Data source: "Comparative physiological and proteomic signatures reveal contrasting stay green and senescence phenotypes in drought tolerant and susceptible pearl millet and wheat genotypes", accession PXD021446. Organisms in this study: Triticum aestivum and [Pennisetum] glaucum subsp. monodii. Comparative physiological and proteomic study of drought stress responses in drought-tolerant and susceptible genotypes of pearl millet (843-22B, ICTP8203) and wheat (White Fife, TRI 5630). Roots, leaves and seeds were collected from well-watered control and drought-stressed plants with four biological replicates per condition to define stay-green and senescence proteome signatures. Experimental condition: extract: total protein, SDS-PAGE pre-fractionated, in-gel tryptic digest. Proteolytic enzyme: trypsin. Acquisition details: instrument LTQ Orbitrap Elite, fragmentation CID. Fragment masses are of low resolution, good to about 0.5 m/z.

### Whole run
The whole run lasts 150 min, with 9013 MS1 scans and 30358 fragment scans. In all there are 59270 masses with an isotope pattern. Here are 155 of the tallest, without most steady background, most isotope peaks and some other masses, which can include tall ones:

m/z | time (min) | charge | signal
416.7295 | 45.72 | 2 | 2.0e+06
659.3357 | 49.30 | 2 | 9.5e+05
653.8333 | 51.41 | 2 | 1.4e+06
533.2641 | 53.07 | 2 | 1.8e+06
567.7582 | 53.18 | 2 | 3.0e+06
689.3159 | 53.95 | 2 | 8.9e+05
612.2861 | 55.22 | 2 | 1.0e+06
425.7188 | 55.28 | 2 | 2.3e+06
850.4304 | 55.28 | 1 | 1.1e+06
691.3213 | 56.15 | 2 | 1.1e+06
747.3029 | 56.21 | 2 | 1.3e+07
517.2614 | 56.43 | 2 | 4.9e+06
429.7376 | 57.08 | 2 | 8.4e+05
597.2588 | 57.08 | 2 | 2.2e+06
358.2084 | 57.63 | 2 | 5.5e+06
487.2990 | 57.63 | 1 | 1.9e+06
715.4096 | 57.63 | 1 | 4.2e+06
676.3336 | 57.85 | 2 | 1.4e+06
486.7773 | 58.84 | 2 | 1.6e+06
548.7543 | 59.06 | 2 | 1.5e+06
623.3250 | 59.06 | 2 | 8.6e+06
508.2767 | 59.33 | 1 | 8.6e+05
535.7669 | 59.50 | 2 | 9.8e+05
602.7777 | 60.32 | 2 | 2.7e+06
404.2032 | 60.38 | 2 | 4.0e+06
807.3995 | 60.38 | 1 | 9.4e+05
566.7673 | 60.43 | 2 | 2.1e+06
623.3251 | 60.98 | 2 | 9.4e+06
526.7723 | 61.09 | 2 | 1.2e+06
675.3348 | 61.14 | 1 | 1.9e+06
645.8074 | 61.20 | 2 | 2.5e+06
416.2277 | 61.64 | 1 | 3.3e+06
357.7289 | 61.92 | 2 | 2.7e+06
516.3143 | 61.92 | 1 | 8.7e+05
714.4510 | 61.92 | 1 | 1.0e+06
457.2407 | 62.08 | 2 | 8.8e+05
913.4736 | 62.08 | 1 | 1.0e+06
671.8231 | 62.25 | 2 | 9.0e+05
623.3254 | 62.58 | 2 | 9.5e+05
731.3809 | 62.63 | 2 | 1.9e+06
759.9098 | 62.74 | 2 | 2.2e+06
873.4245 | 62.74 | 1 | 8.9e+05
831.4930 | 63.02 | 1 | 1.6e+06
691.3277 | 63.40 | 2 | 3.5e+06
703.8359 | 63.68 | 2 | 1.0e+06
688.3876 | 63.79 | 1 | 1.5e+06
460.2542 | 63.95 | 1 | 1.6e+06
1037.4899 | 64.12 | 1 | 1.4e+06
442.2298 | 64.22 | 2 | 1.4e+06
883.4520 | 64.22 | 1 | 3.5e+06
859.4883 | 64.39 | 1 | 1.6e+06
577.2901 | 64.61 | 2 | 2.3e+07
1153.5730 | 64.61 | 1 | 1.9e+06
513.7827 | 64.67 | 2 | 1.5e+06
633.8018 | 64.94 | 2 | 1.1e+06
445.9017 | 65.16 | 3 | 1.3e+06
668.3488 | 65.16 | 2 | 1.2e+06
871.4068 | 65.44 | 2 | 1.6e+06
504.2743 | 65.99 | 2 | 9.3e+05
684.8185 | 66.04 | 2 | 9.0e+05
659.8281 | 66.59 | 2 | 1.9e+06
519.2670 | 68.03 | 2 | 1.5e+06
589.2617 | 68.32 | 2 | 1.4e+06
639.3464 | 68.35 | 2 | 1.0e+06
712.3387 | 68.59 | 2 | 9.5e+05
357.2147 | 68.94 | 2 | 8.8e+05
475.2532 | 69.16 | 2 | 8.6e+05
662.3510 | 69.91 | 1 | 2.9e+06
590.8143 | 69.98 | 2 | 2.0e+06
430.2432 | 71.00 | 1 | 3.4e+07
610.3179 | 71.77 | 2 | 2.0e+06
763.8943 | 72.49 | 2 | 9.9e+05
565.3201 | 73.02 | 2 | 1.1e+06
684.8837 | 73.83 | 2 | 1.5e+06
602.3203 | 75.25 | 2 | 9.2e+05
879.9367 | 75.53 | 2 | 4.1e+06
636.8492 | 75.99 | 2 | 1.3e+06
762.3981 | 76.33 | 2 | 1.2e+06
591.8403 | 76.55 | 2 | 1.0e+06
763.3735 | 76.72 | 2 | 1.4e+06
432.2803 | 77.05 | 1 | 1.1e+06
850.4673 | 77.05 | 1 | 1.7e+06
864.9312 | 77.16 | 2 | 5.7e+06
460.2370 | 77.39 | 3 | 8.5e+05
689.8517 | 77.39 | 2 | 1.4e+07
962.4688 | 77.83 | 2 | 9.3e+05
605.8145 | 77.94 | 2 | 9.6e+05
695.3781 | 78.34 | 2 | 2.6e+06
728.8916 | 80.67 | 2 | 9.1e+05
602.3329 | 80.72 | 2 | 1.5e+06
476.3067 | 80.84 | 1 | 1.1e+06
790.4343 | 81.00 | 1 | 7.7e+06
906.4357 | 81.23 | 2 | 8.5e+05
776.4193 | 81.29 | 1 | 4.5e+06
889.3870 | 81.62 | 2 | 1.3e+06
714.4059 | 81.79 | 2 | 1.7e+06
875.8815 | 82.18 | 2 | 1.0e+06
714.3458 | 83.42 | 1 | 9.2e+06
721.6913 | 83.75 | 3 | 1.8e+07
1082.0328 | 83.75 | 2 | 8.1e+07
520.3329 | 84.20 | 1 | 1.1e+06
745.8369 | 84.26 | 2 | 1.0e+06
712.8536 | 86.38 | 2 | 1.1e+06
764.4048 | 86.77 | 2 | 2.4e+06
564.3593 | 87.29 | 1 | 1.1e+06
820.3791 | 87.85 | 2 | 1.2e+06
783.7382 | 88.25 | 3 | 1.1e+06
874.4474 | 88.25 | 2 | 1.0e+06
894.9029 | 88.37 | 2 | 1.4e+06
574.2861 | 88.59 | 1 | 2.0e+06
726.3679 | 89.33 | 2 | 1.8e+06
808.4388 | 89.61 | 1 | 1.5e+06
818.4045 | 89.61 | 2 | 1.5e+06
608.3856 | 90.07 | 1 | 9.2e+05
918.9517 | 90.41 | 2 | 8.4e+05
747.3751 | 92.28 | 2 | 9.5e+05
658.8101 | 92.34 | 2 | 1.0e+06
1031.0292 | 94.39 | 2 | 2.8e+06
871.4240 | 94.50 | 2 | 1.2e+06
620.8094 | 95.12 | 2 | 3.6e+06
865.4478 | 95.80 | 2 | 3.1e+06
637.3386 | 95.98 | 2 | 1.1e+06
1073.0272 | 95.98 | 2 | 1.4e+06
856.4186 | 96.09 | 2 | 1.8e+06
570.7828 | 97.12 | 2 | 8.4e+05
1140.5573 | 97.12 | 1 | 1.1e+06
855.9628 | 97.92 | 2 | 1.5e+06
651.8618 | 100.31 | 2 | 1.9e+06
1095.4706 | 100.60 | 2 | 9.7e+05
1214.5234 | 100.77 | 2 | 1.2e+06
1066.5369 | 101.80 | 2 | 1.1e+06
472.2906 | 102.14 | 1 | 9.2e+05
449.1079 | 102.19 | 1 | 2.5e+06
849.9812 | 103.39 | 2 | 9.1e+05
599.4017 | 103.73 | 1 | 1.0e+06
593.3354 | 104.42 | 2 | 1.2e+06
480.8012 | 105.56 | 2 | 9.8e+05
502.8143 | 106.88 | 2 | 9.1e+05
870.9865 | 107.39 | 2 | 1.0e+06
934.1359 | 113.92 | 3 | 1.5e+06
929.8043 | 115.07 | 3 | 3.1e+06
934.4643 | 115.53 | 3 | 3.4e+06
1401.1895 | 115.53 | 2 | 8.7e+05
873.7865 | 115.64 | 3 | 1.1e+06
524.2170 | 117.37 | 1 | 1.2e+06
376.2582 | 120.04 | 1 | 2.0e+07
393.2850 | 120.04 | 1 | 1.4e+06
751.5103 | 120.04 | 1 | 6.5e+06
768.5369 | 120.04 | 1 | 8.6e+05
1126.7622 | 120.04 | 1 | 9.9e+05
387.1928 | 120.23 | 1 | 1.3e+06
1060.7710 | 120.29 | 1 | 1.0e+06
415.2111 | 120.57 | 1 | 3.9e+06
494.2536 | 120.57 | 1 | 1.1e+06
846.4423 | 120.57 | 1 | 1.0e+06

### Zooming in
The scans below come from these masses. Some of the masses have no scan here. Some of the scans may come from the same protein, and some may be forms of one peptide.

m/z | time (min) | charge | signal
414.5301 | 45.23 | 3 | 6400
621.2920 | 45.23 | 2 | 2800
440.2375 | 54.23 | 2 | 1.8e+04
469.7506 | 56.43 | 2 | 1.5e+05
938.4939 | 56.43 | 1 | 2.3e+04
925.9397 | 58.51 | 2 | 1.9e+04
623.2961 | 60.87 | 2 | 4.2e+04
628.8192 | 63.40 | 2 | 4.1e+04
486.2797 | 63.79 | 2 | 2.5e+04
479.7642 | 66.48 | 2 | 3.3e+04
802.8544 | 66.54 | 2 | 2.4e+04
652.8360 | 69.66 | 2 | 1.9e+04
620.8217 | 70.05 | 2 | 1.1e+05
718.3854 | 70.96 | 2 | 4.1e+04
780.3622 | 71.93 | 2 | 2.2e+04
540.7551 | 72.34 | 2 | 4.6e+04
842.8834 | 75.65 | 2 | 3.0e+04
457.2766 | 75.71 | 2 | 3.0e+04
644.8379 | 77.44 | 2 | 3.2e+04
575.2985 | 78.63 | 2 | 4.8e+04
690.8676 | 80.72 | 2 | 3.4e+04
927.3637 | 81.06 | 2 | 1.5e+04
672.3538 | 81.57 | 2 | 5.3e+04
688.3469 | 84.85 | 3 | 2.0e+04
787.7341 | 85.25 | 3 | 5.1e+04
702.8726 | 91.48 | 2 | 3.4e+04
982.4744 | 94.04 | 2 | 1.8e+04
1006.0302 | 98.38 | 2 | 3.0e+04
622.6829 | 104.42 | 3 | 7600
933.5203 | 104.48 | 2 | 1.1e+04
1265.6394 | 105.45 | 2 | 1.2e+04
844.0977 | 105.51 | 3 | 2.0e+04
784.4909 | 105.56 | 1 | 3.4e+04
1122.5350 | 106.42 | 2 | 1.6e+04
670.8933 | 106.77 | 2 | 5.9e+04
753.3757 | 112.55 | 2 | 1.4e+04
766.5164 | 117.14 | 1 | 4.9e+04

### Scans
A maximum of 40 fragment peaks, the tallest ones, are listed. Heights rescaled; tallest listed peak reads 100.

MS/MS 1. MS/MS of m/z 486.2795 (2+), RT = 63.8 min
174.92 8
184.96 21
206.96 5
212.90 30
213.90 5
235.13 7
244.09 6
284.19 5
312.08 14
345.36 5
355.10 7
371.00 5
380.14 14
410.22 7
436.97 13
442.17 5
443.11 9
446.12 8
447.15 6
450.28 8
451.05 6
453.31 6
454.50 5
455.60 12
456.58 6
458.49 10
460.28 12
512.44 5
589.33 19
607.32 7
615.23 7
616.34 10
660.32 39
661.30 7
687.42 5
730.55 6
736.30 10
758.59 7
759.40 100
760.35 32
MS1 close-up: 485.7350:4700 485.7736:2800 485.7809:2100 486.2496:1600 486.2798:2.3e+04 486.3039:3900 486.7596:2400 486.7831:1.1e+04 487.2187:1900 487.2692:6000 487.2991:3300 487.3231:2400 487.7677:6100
Annotation: 460.28 y4, 589.33 y5, 660.32 y6, 759.40 y7, 380.14 y7^2, 436.97 y8^2, 312.08 b3, 512.44 b5, 442.17 y4-H2O, 443.11 y4-NH3, 284.19 a3, 661.30 y6+i, 760.35 y7+i
Interpretation: VIVAEDIGR
Match confidence: confident, 99%
Close rivals: none found
Protein: Mitochondrial-processing peptidase subunit alpha (CFC21_038481, A0A9R1JQV6, Triticum aestivum)

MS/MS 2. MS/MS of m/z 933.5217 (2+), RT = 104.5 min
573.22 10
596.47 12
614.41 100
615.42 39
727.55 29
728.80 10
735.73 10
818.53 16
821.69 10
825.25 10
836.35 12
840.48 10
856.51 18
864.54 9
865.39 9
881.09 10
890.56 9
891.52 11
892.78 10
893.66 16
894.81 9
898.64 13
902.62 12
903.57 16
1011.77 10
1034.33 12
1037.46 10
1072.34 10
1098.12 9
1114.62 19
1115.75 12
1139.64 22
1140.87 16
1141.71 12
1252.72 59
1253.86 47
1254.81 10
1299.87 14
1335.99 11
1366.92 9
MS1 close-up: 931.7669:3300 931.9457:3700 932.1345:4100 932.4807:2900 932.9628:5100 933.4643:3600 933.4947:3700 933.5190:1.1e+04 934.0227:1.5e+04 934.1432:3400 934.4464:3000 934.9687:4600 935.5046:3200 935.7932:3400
Annotation: 614.41 y6, 727.55 y7, 856.51 y8, 1114.62 y10, 1139.64 b10, 1252.72 b11, 864.54 b8-NH3, 615.42 y6+i, 1115.75 y10+i, 1253.86 b11+i
Interpretation: NVLLQALEEELPAGTIR
Match confidence: fairly confident, 90%
Close rivals: none found
Protein: FAD-binding domain-containing protein (CFC21_062750, A0A9R1KIF1, Triticum aestivum)

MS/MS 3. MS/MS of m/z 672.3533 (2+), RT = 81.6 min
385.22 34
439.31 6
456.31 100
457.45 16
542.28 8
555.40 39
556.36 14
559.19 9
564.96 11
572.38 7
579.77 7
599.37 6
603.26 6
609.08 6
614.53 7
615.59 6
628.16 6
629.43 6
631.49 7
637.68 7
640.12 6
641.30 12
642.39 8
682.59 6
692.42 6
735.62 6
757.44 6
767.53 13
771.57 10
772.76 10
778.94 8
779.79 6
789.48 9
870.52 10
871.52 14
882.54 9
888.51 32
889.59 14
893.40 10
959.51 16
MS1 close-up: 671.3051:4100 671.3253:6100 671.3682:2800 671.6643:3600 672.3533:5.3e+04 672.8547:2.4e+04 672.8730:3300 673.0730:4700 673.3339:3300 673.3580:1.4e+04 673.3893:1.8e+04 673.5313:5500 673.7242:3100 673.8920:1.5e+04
Annotation: 385.22 y3, 456.31 y4, 555.40 y5, 767.53 y7, 882.54 y8, 789.48 b7, 888.51 b8, 959.51 b9, 439.31 y4-NH3, 559.19 b5-H2O, 870.52 b8-H2O, 457.45 y4+i, 556.36 y5+i, 889.59 b8+i
Interpretation: SEMNDVLVAPLR
Match confidence: fairly confident, 90%
Close rivals: none found
Protein: FAD-binding domain-containing protein (CFC21_062750, A0A9R1KIF1, Triticum aestivum)

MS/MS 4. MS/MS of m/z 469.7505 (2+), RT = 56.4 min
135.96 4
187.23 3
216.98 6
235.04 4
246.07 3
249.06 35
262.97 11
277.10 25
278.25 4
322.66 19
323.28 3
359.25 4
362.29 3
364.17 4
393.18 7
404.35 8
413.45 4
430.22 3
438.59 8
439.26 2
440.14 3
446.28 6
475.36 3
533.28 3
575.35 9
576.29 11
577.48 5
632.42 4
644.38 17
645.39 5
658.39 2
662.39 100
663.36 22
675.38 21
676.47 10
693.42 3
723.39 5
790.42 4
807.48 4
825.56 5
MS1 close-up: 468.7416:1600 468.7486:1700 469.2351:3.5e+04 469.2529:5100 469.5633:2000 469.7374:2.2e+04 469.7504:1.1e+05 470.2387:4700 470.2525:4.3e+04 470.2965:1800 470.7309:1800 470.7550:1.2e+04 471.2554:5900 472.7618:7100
Annotation: 246.07 y2, 359.25 y3, 446.28 y4, 575.35 y5, 662.39 y6, 825.56 y7, 277.10 b2, 364.17 b3, 693.42 b6, 644.38 y6-H2O, 322.66 y6-H2O^2, 807.48 y7-H2O, 404.35 y7-H2O^2, 475.36 b4-H2O, 675.38 b6-H2O, 249.06 a2, 135.96 immonium Y, 663.36 y6+i, 676.47 b6-H2O+i
Interpretation: LYSESLAR
Match confidence: confident, 99%
Close rivals: none found
Protein: Guanosine nucleotide diphosphate dissociation inhibitor (LOC123182043, A0A3B5ZW21, Triticum aestivum)

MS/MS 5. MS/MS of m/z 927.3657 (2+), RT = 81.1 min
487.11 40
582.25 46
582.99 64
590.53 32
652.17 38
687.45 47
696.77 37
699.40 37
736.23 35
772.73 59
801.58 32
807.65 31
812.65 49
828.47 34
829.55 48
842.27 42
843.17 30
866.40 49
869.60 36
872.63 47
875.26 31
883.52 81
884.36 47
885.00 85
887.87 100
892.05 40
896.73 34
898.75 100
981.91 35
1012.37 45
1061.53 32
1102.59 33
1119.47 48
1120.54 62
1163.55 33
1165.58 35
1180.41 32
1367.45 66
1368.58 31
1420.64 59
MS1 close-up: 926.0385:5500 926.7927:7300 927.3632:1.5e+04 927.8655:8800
Annotation: 1012.37 y9, 1367.45 y12, 487.11 b4, 842.27 b7, 1119.47 b9, 1368.58 y12+i
Interpretation: DQDQPEENYGGWNQSS
Match confidence: fairly confident, 90%
Close rivals: none found
Protein: C2 domain-containing protein (CFC21_024499, A0A9R1EGI7, Triticum aestivum)

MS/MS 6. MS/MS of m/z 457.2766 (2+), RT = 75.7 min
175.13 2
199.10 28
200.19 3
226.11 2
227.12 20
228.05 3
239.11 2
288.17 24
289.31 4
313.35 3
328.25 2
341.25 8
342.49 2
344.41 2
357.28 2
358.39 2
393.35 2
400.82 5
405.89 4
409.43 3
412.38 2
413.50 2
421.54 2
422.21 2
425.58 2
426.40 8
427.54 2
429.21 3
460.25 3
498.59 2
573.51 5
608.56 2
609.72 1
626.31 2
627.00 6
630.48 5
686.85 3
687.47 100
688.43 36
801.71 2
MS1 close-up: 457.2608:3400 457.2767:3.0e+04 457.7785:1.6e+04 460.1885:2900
Annotation: 175.13 y1, 288.17 y2, 460.25 y4, 573.51 y5, 630.48 y6, 687.47 y7, 344.41 y7^2, 400.82 y8^2, 227.12 b2, 341.25 b4, 626.31 b7, 199.10 a2, 426.40 a5, 688.43 y7+i
Interpretation: LIGGLGDLR
Match confidence: confident, 99%
Close rivals: none found
Protein: Uncharacterized protein (CFC21_041353, A0A9R1JU36, Triticum aestivum)

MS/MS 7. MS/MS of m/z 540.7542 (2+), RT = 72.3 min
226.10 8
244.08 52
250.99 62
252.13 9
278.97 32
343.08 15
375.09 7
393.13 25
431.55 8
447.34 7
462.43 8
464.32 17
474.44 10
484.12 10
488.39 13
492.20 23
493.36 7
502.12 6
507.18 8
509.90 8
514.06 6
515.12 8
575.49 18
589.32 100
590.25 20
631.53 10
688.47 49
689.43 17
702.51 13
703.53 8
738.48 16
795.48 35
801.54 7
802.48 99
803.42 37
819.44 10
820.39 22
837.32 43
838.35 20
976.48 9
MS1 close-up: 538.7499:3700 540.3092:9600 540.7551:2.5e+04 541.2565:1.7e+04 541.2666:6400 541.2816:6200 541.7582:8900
Annotation: 244.08 y2, 343.08 y3, 589.32 y5, 688.47 y6, 802.48 y7, 278.97 b2, 393.13 b3, 492.20 b4, 738.48 b6, 837.32 b7, 226.10 y2-H2O, 375.09 b3-H2O, 819.44 b7-H2O, 820.39 b7-NH3, 250.99 a2, 474.44 y4 or y8-H2O^2, 493.36 b4+i, 689.43 y6+i, 803.42 y7+i, 838.35 b7+i
Interpretation: DYNVDMVPK
Match confidence: confident, 99%
Close rivals: none found
Protein: Guanosine nucleotide diphosphate dissociation inhibitor (LOC123182043, A0A3B5ZW21, Triticum aestivum)

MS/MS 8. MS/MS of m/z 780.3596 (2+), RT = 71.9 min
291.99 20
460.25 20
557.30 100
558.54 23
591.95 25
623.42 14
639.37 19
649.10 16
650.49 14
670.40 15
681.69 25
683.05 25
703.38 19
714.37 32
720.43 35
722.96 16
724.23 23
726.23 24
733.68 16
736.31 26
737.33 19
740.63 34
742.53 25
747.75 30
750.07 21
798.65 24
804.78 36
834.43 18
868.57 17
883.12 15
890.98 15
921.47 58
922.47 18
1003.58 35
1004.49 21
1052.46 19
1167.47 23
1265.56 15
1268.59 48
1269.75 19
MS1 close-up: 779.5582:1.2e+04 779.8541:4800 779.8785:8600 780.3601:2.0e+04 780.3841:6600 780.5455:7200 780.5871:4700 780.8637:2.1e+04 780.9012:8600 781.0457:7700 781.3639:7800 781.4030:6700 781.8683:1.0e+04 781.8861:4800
Annotation: 460.25 y4, 557.30 y5, 720.43 y6, 834.43 y7, 921.47 y8, 1052.46 y9, 1167.47 y10, 1268.59 y11, 291.99 b2, 639.37 b5, 726.23 b6, 703.38 y6-NH3, 922.47 y8+i, 1269.75 y11+i
Interpretation: YQTDMSNYPTLAR
Match confidence: confident, 99%
Close rivals: none found
Protein: glutathione transferase (LOC123119439, A0A3B6MKY4, Triticum aestivum)

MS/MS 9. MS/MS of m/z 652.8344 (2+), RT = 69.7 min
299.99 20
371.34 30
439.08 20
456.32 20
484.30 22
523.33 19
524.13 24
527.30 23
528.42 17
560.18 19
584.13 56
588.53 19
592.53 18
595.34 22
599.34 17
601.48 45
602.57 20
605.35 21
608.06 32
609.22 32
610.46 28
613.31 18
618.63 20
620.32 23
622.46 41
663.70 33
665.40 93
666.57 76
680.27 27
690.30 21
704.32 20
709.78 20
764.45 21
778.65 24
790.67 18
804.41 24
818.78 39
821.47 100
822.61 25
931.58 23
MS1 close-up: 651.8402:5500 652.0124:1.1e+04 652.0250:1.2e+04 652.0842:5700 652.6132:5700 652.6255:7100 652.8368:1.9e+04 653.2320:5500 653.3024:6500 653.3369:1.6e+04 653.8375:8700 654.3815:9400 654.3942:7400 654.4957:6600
Annotation: 665.40 y5, 764.45 y6, 821.47 y7, 371.34 b4, 484.30 b5, 804.41 y7-NH3, 523.33 b6-H2O, 622.46 b7-H2O, 456.32 a5, 822.61 y7+i
Interpretation: ALDALGVGDK(carb)M(ox)R
Match confidence: fairly confident, 90%
Close rivals: none found
Protein: FAD-binding domain-containing protein (CFC21_062750, A0A9R1KIF1, Triticum aestivum)

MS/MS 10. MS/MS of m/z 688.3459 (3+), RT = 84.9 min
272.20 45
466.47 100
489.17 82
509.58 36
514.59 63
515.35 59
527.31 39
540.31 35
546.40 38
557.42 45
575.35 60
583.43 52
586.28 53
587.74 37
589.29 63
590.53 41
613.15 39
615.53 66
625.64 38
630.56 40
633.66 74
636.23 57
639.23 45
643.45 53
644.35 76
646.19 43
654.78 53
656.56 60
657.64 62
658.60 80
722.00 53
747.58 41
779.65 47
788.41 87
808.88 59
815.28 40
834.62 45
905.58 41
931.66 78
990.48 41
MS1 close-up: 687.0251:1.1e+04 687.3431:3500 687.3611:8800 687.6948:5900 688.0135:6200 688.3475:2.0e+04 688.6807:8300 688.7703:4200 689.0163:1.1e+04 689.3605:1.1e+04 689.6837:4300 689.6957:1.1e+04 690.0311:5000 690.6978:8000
Annotation: 589.29 y5, 747.58 y7, 834.62 y8, 931.66 y9, 466.47 y9^2, 625.64 y12^2, 788.41 y15^2, 489.17 b4, 586.28 b5, 509.58 b9^2, 615.53 b11^2
Interpretation: MEGK(carb)PVEGFNPSSASLLTR
Match confidence: doubtful, 20%
Close rivals: (carb)-MEGKPVEGFNPSSASLLTR [doubtful, 15%]; something unlisted [leaning, 65%]
Protein: Glucose-6-phosphate isomerase (LOC123187500, A0A3B5XU98, Triticum aestivum), if the peptide is right

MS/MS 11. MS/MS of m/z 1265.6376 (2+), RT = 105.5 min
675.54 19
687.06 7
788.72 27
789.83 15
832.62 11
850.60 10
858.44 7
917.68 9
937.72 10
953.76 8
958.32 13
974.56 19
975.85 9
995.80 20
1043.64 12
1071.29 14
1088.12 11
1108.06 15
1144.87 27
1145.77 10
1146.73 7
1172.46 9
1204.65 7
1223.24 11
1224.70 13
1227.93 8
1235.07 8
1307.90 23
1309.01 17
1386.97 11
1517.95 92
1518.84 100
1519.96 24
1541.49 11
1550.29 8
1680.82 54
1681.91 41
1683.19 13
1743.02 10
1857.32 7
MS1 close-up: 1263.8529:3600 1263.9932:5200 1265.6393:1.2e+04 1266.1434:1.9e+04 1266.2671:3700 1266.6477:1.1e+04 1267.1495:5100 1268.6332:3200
Annotation: 675.54 y6, 788.72 y7, 917.68 y8, 974.56 y9, 1144.87 y11, 1307.90 y12, 1517.95 y14, 1680.82 y15, 1071.29 y19^2, 850.60 b8, 1386.97 b12, 1743.02 b16, 832.62 b8-H2O, 995.80 b9-H2O, 789.83 y7+i, 1145.77 y11+i, 1309.01 y12+i, 1518.84 y14+i, 1681.91 y15+i
Interpretation: FQGGSPYIYPLYGLGELPQGFAR
Match confidence: fairly confident, 90%
Close rivals: none found
Protein: Guanosine nucleotide diphosphate dissociation inhibitor (LOC123182043, A0A3B5ZW21, Triticum aestivum)

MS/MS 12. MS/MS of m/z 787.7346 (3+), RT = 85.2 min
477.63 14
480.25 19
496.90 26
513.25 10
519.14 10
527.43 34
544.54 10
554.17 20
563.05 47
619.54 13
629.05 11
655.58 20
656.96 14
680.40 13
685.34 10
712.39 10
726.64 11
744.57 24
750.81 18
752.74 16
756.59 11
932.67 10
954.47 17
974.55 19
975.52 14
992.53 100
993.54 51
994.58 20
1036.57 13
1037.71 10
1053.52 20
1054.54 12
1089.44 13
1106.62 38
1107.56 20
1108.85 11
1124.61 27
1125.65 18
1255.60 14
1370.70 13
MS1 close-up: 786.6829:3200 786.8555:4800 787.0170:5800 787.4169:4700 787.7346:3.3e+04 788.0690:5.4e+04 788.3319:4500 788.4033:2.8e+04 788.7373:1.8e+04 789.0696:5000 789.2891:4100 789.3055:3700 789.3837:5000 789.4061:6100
Annotation: -
Interpretation: no peptide assigned

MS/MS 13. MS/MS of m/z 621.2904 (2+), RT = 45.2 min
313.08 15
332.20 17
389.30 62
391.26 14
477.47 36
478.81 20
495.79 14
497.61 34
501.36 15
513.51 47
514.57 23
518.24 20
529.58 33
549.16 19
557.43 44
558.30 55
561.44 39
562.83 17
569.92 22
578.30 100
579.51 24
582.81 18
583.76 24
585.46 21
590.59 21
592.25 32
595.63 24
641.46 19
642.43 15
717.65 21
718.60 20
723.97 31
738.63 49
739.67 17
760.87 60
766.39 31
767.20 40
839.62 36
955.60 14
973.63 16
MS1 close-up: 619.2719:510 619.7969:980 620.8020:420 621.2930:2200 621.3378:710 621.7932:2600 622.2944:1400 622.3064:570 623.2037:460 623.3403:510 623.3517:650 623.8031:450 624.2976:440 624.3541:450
Annotation: 389.30 y3, 738.63 y6, 839.62 y7, 513.51 y9^2, 332.20 b3, 641.46 b6, 739.67 y6+i
Interpretation: SEDATHPDTIR
Match confidence: fairly confident, 95%
Close rivals: none found
Protein: Uncharacterized protein (CFC21_011495, A0A9R1DMW9, Triticum aestivum)

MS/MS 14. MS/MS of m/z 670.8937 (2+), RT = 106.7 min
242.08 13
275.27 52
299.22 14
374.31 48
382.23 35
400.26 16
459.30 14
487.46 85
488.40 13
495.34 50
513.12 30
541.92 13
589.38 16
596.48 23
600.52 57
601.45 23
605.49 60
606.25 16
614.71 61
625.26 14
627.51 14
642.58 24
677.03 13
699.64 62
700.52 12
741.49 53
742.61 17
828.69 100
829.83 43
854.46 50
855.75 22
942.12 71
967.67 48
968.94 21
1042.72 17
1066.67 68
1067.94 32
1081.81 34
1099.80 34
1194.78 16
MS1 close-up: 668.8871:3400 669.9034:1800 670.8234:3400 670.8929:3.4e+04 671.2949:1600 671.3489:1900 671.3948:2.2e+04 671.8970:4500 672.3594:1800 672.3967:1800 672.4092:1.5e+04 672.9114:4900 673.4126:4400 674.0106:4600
Annotation: 275.27 y3, 374.31 y4, 487.46 y5, 600.52 y6, 699.64 y7, 828.69 y8, 1042.72 y10, 1099.80 y11, 614.71 y12^2, 242.08 b2, 299.22 b3, 400.26 b4, 741.49 b7, 854.46 b8, 967.67 b9, 1066.67 b10, 1194.78 b12, 513.12 y10-H2O^2, 382.23 b4-H2O, 495.34 b5-H2O, 488.40 y5+i, 601.45 y6+i, 700.52 y7+i, 742.61 b7+i, 829.83 y8+i
Interpretation: (ac)-AQGTLEVLLVGAK
Match confidence: confident, 99%
Close rivals: none found
Protein: C2 domain-containing protein (CFC21_024499, A0A9R1EGI7, Triticum aestivum)

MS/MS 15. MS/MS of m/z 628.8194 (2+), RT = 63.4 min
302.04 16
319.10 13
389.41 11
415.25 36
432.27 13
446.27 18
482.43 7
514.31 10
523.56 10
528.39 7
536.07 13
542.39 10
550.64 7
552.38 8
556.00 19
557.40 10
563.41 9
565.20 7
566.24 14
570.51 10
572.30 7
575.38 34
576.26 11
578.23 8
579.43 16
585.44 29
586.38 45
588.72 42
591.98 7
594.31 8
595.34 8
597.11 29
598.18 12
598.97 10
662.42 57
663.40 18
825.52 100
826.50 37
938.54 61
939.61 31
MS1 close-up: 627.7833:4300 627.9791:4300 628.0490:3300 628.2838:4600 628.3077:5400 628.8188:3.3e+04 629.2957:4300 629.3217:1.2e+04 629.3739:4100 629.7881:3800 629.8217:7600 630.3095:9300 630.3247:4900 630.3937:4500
Compared with scan 4, this peptide measures about 318.14 Da heavier. The peaks in common include that scan's y4, y5, y6 and y7. Moved by the same mass: scan 4's b2 to 595.34 (b4 here).
Annotation: 446.27 y4, 575.38 y5, 662.42 y6, 825.52 y7, 938.54 y8, 319.10 b2, 432.27 b3, 595.34 b4, 557.40 y5-H2O, 415.25 b3-NH3, 578.23 b4-NH3, 576.26 y5+i, 663.40 y6+i, 826.50 y7+i, 939.61 y8+i
Interpretation: M(ox)K(carb)LYSESLAR
Match confidence: fairly confident, 85%
Close rivals: something unlisted [doubtful, 15%]
Protein: Guanosine nucleotide diphosphate dissociation inhibitor (LOC123182043, A0A3B5ZW21, Triticum aestivum)

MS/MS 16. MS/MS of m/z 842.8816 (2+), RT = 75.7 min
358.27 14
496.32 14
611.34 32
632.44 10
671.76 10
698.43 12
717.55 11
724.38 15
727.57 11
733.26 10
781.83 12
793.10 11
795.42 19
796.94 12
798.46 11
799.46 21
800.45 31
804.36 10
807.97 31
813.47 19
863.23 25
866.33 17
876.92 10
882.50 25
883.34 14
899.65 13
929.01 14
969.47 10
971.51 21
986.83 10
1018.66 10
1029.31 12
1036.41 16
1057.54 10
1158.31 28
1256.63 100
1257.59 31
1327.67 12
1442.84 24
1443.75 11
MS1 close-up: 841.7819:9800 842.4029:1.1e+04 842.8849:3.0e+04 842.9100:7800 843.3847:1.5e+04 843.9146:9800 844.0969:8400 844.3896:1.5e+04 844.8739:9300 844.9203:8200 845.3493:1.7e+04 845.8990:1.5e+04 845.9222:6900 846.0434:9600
Annotation: 496.32 y4, 611.34 y5, 724.38 y6, 795.42 y7, 882.50 y8, 1256.63 y11, 1327.67 y12, 1442.84 y13, 358.27 b3, 1057.54 b10-NH3, 883.34 y8+i, 1257.59 y11+i, 1443.75 y13+i
Interpretation: NQDAPNYSAIDFSSR
Match confidence: confident, 99%
Close rivals: none found
Protein: Vacuolar protein 14 C-terminal Fig4-binding domain-containing protein (CFC21_058387, A0A9R1GMW0, Triticum aestivum)

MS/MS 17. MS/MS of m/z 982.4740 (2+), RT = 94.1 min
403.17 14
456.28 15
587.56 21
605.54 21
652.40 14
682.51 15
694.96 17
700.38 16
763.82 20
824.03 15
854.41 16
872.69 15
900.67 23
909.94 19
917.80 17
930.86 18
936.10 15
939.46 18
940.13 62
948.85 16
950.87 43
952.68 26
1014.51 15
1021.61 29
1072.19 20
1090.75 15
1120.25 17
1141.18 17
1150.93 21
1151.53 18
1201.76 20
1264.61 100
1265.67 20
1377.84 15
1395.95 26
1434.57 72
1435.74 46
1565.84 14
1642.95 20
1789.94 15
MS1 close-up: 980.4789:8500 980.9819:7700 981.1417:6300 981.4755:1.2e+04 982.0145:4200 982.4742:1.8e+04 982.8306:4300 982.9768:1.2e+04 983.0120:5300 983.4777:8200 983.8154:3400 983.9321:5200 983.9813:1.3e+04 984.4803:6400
Annotation: 763.82 y6, 1021.61 y8, 1150.93 y9, 1264.61 y10, 1377.84 y11, 1434.57 y12, 824.03 y14^2, 587.56 b6, 700.38 b7, 1201.76 b11, 1642.95 b15, 1789.94 b16, 872.69 y15-H2O^2, 682.51 b7-H2O, 1265.67 y10+i, 1435.74 y12+i
Interpretation: AMDIVGINEEEQEAIFR
Match confidence: confident, 99%
Close rivals: none found
Protein: Uncharacterized protein (CFC21_041353, A0A9R1JU36, Triticum aestivum)

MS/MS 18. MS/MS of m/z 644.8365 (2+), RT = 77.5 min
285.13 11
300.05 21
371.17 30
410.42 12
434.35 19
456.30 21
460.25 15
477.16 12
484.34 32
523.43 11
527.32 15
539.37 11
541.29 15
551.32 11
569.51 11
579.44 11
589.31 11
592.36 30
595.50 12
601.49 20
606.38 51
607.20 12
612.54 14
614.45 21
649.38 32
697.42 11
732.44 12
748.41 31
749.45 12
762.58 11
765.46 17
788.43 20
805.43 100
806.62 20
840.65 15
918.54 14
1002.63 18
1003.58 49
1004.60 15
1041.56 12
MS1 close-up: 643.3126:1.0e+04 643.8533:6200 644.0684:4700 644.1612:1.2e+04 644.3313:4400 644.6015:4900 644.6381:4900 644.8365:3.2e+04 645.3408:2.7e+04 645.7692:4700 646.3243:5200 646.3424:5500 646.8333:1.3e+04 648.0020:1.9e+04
Against scan 9, the neutral mass is about 16.00 Da lighter. The peaks in common include that scan's b4 and b5. Moved by the same mass: that scan's y5 to 649.38, y6 to 748.41, y7 to 805.43.
Annotation: 477.16 y3, 592.36 y4, 649.38 y5, 748.41 y6, 805.43 y7, 918.54 y8, 300.05 b3, 371.17 b4, 484.34 b5, 541.29 b6, 697.42 b8, 788.43 y7-NH3, 456.30 a5, 749.45 y6+i, 806.62 y7+i
Interpretation: ALDALGVGDK(carb)MR
Match confidence: fairly confident, 90%
Close rivals: none found
Protein: FAD-binding domain-containing protein (CFC21_062750, A0A9R1KIF1, Triticum aestivum)

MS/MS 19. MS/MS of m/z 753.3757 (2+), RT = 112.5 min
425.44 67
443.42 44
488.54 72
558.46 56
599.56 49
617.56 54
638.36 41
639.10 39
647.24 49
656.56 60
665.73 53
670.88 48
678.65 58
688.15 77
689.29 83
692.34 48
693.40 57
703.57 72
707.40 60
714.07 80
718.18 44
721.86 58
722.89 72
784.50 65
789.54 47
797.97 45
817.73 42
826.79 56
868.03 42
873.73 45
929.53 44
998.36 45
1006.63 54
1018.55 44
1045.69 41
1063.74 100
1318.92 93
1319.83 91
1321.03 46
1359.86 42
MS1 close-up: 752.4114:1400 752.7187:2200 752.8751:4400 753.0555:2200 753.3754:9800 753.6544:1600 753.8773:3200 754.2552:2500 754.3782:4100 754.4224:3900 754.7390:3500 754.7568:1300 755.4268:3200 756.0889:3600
Annotation: 488.54 y4, 617.56 y5, 817.73 y7, 1063.74 y9, 443.42 b4, 558.46 b5, 1018.55 b9, 1359.86 b12
Interpretation: (ac)-AESLDMSLEDIIK
Match confidence: confident, 98%
Close rivals: none found
Protein: RRM domain-containing protein (LOC123097880, A0A3B6JKA4, Triticum aestivum)

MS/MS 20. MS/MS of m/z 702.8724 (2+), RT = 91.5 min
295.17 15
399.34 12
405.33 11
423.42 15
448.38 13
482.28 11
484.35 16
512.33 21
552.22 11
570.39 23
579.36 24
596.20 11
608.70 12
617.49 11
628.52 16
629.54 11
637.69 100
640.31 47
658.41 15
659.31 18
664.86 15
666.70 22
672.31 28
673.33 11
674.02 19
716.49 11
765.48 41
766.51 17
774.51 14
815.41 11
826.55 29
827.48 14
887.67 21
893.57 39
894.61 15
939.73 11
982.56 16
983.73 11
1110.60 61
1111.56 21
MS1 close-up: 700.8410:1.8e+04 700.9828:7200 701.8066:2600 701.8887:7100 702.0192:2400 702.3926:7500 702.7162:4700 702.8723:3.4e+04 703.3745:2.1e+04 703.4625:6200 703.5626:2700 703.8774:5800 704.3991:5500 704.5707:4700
Annotation: 295.17 y2, 579.36 y5, 765.48 y7, 893.57 y8, 399.34 b4, 512.33 b5, 640.31 b6, 826.55 b8, 982.56 b10, 1110.60 b11, 405.33 y3-H2O, 484.35 a5, 766.51 y7+i, 827.48 b8+i, 894.61 y8+i, 983.73 b10+i, 1111.56 b11+i
Interpretation: IGEVIQGEGVQYI
Match confidence: confident, 99%
Close rivals: none found
Protein: phosphoribosylformylglycinamidine cyclo-ligase (CFC21_080678, A0A9R1L3F3, Triticum aestivum)

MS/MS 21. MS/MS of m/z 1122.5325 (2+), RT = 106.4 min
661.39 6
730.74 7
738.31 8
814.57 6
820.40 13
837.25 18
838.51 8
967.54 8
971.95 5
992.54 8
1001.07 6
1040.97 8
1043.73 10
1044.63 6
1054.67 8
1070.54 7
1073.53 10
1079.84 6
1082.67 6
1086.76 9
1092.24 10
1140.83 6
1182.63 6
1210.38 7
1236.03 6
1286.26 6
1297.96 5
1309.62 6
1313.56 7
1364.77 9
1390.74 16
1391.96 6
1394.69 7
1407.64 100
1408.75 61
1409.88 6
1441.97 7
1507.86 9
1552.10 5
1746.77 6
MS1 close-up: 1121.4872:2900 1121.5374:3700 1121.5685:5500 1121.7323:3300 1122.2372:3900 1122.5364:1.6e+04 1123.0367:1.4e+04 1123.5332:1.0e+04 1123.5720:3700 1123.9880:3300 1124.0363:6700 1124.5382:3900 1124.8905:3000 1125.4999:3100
Annotation: -
Interpretation: none found

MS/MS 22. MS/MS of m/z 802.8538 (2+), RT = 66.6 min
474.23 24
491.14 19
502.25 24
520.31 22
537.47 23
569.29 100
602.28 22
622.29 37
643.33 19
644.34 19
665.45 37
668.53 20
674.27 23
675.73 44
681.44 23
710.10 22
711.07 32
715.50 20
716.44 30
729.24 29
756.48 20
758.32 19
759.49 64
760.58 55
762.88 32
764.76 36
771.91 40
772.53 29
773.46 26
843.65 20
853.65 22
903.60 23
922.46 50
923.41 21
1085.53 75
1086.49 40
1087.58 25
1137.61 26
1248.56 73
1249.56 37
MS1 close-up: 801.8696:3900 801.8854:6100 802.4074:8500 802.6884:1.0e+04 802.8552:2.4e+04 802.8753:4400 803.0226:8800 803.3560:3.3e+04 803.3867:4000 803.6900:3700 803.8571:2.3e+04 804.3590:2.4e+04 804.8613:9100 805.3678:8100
Annotation: 491.14 y4, 622.29 y5, 922.46 y8, 1085.53 y9, 1248.56 y10, 674.27 y11^2, 520.31 b5, 474.23 y4-NH3, 502.25 b5-H2O, 665.45 b6-H2O or y11-H2O^2, 923.41 y8+i, 1086.49 y9+i, 1249.56 y10+i
Interpretation: GTVVYYDGQMNDSR
Match confidence: fairly confident, 90%
Close rivals: none found
Protein: Glycerol-3-phosphate dehydrogenase (LOC123043436, A0A3B6BZ54, Triticum aestivum)

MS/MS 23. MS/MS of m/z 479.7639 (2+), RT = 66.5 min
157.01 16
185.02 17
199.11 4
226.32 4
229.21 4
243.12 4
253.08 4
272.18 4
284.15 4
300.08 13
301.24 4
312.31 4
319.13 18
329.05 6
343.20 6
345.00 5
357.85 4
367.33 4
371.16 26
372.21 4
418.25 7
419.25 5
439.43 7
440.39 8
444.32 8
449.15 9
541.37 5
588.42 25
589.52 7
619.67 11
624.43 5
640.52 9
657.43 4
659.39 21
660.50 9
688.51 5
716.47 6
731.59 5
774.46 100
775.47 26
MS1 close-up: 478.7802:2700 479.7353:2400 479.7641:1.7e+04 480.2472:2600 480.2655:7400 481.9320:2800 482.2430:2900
Relative to scan 18, the neutral mass is about 330.15 Da lighter. Recurring here: scan 18's b3, b4 and b6. Moved by the same mass: that scan's y5 to 319.13 (y3 here), y6 to 418.25 (y4 here), y8 to 588.42 (y6 here).
Annotation: 319.13 y3, 418.25 y4, 588.42 y6, 659.39 y7, 774.46 y8, 444.32 y9^2, 185.02 b2, 300.08 b3, 371.16 b4, 541.37 b6, 640.52 b7, 157.01 a2, 272.18 a3, 343.20 a4, 372.21 b4+i, 589.52 y6+i, 660.50 y7+i, 775.47 y8+i
Interpretation: ALDALGVGDK
Match confidence: confident, 99%
Close rivals: none found
Protein: FAD-binding domain-containing protein (CFC21_062750, A0A9R1KIF1, Triticum aestivum)

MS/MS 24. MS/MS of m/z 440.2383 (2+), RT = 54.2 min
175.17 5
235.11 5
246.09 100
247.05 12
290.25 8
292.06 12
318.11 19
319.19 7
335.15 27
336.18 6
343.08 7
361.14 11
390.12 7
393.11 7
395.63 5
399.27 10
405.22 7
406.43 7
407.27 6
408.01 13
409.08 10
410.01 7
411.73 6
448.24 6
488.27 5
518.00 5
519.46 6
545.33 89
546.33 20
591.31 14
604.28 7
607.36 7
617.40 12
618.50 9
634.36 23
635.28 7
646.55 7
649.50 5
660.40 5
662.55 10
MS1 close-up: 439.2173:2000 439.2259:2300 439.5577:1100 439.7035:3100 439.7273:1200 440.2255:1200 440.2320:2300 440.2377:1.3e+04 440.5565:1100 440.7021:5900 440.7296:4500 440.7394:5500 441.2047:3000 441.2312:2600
Annotation: 175.17 y1, 246.09 y2, 361.14 y3, 545.33 y5, 335.15 b2, 448.24 b3, 634.36 b5, 343.08 y3-H2O, 318.11 b2-NH3, 546.33 y5+i, 635.28 b5+i
Interpretation: YK(carb)LADAR
Match confidence: leaning, 75%
Close rivals: (carb)-YKLADAR [doubtful, 15%]
Protein: Uncharacterized protein (CFC21_041353, A0A9R1JU36, Triticum aestivum)

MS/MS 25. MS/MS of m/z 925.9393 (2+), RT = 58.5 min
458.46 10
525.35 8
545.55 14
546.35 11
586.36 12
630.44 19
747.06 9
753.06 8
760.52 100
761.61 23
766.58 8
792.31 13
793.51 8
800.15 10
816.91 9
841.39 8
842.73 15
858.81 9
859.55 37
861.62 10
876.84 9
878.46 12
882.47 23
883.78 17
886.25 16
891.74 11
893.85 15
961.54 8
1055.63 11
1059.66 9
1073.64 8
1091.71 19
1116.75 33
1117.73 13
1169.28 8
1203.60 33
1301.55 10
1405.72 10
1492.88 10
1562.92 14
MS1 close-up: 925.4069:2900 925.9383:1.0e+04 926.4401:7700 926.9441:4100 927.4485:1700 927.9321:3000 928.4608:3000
Annotation: 458.46 y4, 545.55 y5, 760.52 y7, 859.55 y8, 1059.66 y10, 1116.75 y11, 1203.60 y12, 1405.72 y14, 1492.88 y15, 747.06 y15^2, 792.31 b9, 1091.71 b12, 842.73 y8-NH3, 630.44 b7-H2O, 1073.64 b12-H2O, 1562.92 b17-NH3, 761.61 y7+i, 793.51 b9+i, 1117.73 y11+i
Interpretation: LSGTSSDSGEAVNTSSVPR
Match confidence: confident, 99%
Close rivals: none found
Protein: Ubiquitin-like domain-containing protein (CFC21_085915, A0A9R1IEG9, Triticum aestivum)

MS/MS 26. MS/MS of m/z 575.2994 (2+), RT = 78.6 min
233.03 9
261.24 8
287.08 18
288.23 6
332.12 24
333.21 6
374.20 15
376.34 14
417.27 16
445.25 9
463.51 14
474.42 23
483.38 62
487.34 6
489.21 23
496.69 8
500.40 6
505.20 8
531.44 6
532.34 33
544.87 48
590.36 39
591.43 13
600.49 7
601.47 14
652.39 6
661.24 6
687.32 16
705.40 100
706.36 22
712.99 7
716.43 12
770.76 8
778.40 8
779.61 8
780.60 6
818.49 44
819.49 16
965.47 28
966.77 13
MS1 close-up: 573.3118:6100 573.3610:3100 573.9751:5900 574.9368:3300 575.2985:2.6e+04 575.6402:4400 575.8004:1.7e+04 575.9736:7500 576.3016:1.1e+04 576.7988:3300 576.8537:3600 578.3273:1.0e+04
Annotation: 374.20 y4, 489.21 y5, 590.36 y6, 705.40 y7, 818.49 y8, 965.47 y9, 483.38 y9^2, 332.12 b3, 445.25 b4, 661.24 b6, 687.32 y7-H2O, 474.42 y9-H2O^2, 417.27 a4, 532.34 a5, 591.43 y6+i, 706.36 y7+i, 819.49 y8+i
Interpretation: LAFLDTDAAGR
Match confidence: confident, 99%
Close rivals: none found
Protein: Glycerol-3-phosphate dehydrogenase (LOC123043436, A0A3B6BZ54, Triticum aestivum)

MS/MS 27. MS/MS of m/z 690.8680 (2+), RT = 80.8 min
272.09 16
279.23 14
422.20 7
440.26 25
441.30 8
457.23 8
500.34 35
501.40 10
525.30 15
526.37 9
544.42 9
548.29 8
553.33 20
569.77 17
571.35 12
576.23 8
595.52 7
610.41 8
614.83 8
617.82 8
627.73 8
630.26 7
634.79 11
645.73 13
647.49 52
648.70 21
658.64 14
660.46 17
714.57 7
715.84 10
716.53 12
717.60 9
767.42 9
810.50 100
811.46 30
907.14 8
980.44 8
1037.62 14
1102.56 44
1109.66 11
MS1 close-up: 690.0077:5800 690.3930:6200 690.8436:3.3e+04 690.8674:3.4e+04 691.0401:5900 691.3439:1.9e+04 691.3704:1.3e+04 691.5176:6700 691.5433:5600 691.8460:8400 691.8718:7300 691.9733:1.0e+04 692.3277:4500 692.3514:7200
Annotation: 272.09 y2, 500.34 y4, 647.49 y5, 810.50 y6, 1037.62 y9, 569.77 y10^2, 571.35 b6, 1109.66 b10, 630.26 y5-NH3, 440.26 b5-H2O, 553.33 b6-H2O, 501.40 y4+i, 811.46 y6+i
Interpretation: ELTGGIYFGK(carb)PR
Match confidence: fairly confident, 90%
Close rivals: none found
Protein: 3-isopropylmalate dehydrogenase (LOC123047518, A0A3B6CH13, Triticum aestivum)

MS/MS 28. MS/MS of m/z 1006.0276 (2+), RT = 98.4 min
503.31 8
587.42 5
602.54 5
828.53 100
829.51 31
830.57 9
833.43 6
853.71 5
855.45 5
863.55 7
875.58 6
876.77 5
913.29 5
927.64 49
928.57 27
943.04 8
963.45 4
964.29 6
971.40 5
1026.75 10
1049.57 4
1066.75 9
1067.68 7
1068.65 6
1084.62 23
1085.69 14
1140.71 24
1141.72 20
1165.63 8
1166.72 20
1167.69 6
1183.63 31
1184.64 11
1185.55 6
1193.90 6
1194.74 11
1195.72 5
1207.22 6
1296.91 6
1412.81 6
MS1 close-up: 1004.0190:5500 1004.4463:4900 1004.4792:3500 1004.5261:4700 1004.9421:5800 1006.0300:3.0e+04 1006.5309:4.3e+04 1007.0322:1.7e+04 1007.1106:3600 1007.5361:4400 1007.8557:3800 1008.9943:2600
Annotation: 503.31 y4, 602.54 y5, 828.53 y7, 927.64 y8, 1026.75 y9, 1140.71 y10, 1296.91 y12, 863.55 y16^2, 913.29 y17^2, 1084.62 b11, 1183.63 b12, 1165.63 b12-H2O, 1166.72 b12-NH3, 829.51 y7+i, 928.57 y8+i, 1085.69 b11+i, 1141.72 y10+i, 1167.69 b12-NH3+i, 1184.64 b12+i
Interpretation: DAVINSDGVNVVPEVWAVK
Match confidence: confident, 99%
Close rivals: none found
Protein: Glucose-6-phosphate isomerase (LOC123187500, A0A3B5XU98, Triticum aestivum)

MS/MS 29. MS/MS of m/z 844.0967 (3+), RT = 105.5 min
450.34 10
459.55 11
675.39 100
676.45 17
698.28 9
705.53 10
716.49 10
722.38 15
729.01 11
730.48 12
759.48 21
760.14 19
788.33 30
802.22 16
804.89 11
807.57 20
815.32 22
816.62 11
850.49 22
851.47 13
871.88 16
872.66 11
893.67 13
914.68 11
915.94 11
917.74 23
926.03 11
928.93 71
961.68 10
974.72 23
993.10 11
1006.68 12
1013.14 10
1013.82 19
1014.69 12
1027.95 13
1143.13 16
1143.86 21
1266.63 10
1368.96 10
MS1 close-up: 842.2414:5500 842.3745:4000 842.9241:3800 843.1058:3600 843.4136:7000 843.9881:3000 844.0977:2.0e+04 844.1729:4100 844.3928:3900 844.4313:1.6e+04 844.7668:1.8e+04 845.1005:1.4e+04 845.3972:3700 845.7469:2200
Same neutral mass as scan 11, in a different charge state and at about the same time. Recurring here: that scan's b8, y6, y7, y8 and y9.
Annotation: 450.34 y4, 675.39 y6, 788.33 y7, 917.74 y8, 459.55 y8^2, 974.72 y9, 759.48 y14^2, 1027.95 y18^2, 850.49 b8, 722.38 b13^2, 807.57 b15^2, 928.93 b17^2, 1143.13 b21^2, 676.45 y6+i, 851.47 b8+i
Interpretation: FQGGSPYIYPLYGLGELPQGFAR
Match confidence: fairly confident, 90%
Close rivals: none found
Protein: Guanosine nucleotide diphosphate dissociation inhibitor (LOC123182043, A0A3B5ZW21, Triticum aestivum)

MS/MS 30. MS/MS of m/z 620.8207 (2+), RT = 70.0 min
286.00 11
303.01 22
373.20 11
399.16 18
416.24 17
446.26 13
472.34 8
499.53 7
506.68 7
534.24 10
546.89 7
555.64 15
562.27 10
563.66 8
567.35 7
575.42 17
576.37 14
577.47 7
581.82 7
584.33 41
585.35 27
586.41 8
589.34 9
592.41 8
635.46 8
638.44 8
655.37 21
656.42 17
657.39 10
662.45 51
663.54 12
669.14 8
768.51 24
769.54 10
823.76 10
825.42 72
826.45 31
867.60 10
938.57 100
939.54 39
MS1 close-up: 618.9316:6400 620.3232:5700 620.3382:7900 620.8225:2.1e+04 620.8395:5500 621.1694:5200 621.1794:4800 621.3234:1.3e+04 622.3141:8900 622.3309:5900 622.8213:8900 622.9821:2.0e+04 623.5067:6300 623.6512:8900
Relative to scan 15, the neutral mass is about 16.00 Da lighter. The peaks in common include scan 15's y4, y5, y6, y7 and y8. Moved by the same mass: that scan's b2 to 303.01, b3 to 416.24.
Annotation: 446.26 y4, 575.42 y5, 662.45 y6, 825.42 y7, 938.57 y8, 555.64 y9^2, 303.01 b2, 416.24 b3, 286.00 b2-NH3, 399.16 b3-NH3, 562.27 b4-NH3, 638.44 a5, 663.54 y6+i, 826.45 y7+i, 939.54 y8+i
Interpretation: MK(carb)LYSESLAR
Match confidence: fairly confident, 85%
Close rivals: something unlisted [doubtful, 15%]
Protein: Guanosine nucleotide diphosphate dissociation inhibitor (LOC123182043, A0A3B5ZW21, Triticum aestivum)

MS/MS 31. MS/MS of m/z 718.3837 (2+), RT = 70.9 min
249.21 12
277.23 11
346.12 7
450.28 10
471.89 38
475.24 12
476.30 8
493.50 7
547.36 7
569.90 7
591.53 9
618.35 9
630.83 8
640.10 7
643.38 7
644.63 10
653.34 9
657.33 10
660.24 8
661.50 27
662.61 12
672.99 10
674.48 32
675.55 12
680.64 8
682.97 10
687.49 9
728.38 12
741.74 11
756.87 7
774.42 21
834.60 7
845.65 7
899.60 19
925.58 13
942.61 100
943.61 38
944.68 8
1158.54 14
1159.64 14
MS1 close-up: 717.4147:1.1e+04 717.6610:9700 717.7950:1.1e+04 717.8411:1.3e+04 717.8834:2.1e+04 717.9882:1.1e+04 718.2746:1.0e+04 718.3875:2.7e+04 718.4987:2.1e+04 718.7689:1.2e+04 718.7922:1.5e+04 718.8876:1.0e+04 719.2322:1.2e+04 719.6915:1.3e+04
Annotation: 346.12 y2, 661.50 y5, 774.42 y6, 845.65 y7, 942.61 y8, 471.89 y8^2, 591.53 b5, 643.38 y5-H2O, 925.58 y8-NH3, 644.63 b6-H2O or y5-NH3, 662.61 y5+i, 943.61 y8+i
Interpretation: HLNEPALDTVK(carb)R
Match confidence: fairly confident, 90%
Close rivals: none found
Protein: Guanosine nucleotide diphosphate dissociation inhibitor (LOC123182043, A0A3B5ZW21, Triticum aestivum)

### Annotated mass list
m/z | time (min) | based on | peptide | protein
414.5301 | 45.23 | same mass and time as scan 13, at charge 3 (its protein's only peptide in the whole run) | SEDATHPDTIR | Uncharacterized protein (A0A9R1DMW9) (rests on one peptide)
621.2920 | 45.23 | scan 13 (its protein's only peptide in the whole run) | SEDATHPDTIR | Uncharacterized protein (A0A9R1DMW9) (rests on one peptide)
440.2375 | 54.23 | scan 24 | YK(carb)LADAR (site uncertain) | Uncharacterized protein (A0A9R1JU36)
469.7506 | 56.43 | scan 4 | LYSESLAR | Guanosine nucleotide diphosphate dissociation inhibitor (A0A3B5ZW21)
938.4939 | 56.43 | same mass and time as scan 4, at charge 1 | LYSESLAR | Guanosine nucleotide diphosphate dissociation inhibitor (A0A3B5ZW21)
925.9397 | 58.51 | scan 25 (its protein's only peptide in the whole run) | LSGTSSDSGEAVNTSSVPR | Ubiquitin-like domain-containing protein (A0A9R1IEG9) (rests on one peptide)
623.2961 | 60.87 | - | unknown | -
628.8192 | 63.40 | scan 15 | M(ox)K(carb)LYSESLAR | Guanosine nucleotide diphosphate dissociation inhibitor (A0A3B5ZW21)
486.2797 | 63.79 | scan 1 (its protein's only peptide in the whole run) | VIVAEDIGR | Mitochondrial-processing peptidase subunit alpha (A0A9R1JQV6) (rests on one peptide)
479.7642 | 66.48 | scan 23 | ALDALGVGDK | FAD-binding domain-containing protein (A0A9R1KIF1)
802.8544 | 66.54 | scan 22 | GTVVYYDGQMNDSR | Glycerol-3-phosphate dehydrogenase (A0A3B6BZ54)
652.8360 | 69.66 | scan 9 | ALDALGVGDK(carb)M(ox)R | FAD-binding domain-containing protein (A0A9R1KIF1)
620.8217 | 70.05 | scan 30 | MK(carb)LYSESLAR | Guanosine nucleotide diphosphate dissociation inhibitor (A0A3B5ZW21)
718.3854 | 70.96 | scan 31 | HLNEPALDTVK(carb)R | Guanosine nucleotide diphosphate dissociation inhibitor (A0A3B5ZW21)
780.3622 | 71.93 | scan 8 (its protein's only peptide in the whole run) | YQTDMSNYPTLAR | glutathione transferase (A0A3B6MKY4) (rests on one peptide)
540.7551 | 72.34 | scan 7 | DYNVDMVPK | Guanosine nucleotide diphosphate dissociation inhibitor (A0A3B5ZW21)
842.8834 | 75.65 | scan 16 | NQDAPNYSAIDFSSR | Vacuolar protein 14 C-terminal Fig4-binding domain-containing protein (A0A9R1GMW0)
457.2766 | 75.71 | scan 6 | LIGGLGDLR | Uncharacterized protein (A0A9R1JU36)
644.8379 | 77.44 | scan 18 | ALDALGVGDK(carb)MR | FAD-binding domain-containing protein (A0A9R1KIF1)
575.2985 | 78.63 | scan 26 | LAFLDTDAAGR | Glycerol-3-phosphate dehydrogenase (A0A3B6BZ54)
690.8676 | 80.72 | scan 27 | ELTGGIYFGK(carb)PR | 3-isopropylmalate dehydrogenase (A0A3B6CH13)
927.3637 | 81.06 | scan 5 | DQDQPEENYGGWNQSS | C2 domain-containing protein (A0A9R1EGI7)
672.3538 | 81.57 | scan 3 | SEMNDVLVAPLR | FAD-binding domain-containing protein (A0A9R1KIF1)
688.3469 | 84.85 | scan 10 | MEGK(carb)PVEGFNPSSASLLTR (only a guess) | Glucose-6-phosphate isomerase (A0A3B5XU98), if the peptide is right
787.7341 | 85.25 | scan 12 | unknown | -
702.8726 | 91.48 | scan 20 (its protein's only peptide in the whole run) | IGEVIQGEGVQYI | phosphoribosylformylglycinamidine cyclo-ligase (A0A9R1L3F3) (rests on one peptide)
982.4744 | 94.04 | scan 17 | AMDIVGINEEEQEAIFR | Uncharacterized protein (A0A9R1JU36)
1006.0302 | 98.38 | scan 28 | DAVINSDGVNVVPEVWAVK | Glucose-6-phosphate isomerase (A0A3B5XU98)
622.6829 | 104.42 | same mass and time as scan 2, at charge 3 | NVLLQALEEELPAGTIR | FAD-binding domain-containing protein (A0A9R1KIF1)
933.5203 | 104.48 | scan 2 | NVLLQALEEELPAGTIR | FAD-binding domain-containing protein (A0A9R1KIF1)
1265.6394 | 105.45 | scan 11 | FQGGSPYIYPLYGLGELPQGFAR | Guanosine nucleotide diphosphate dissociation inhibitor (A0A3B5ZW21)
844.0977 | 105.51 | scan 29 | FQGGSPYIYPLYGLGELPQGFAR | Guanosine nucleotide diphosphate dissociation inhibitor (A0A3B5ZW21)
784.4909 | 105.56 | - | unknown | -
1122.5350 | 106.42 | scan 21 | unknown | -
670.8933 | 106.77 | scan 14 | (ac)-AQGTLEVLLVGAK | C2 domain-containing protein (A0A9R1EGI7)
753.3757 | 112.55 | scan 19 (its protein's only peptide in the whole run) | (ac)-AESLDMSLEDIIK | RRM domain-containing protein (A0A3B6JKA4) (rests on one peptide)
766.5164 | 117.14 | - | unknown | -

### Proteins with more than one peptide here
- Scans 2, 3, 9, 18 and 23: 4 peptides of FAD-binding domain-containing protein (CFC21_062750, A0A9R1KIF1, Triticum aestivum). These scans cover residues 92-103, 145-161 and 308-319 of its 445 residues.
- Scans 4, 7, 11, 15, 29, 30 and 31: 5 peptides of Guanosine nucleotide diphosphate dissociation inhibitor (LOC123182043, A0A3B5ZW21, Triticum aestivum). These scans cover residues 146-154 and 272-316 of its 522 residues.
- Scans 5 and 14: 2 peptides of C2 domain-containing protein (CFC21_024499, A0A9R1EGI7, Triticum aestivum). These scans cover residues 2-14 and 129-144 of its 144 residues.
- Scans 6, 17 and 24: 3 peptides of Uncharacterized protein (CFC21_041353, A0A9R1JU36, Triticum aestivum). These scans cover residues 271-277, 305-321 and 1241-1249 of its 1529 residues.
- Scans 22 and 26: 2 peptides of Glycerol-3-phosphate dehydrogenase (LOC123043436, A0A3B6BZ54, Triticum aestivum). These scans cover residues 226-239 and 575-585 of its 635 residues.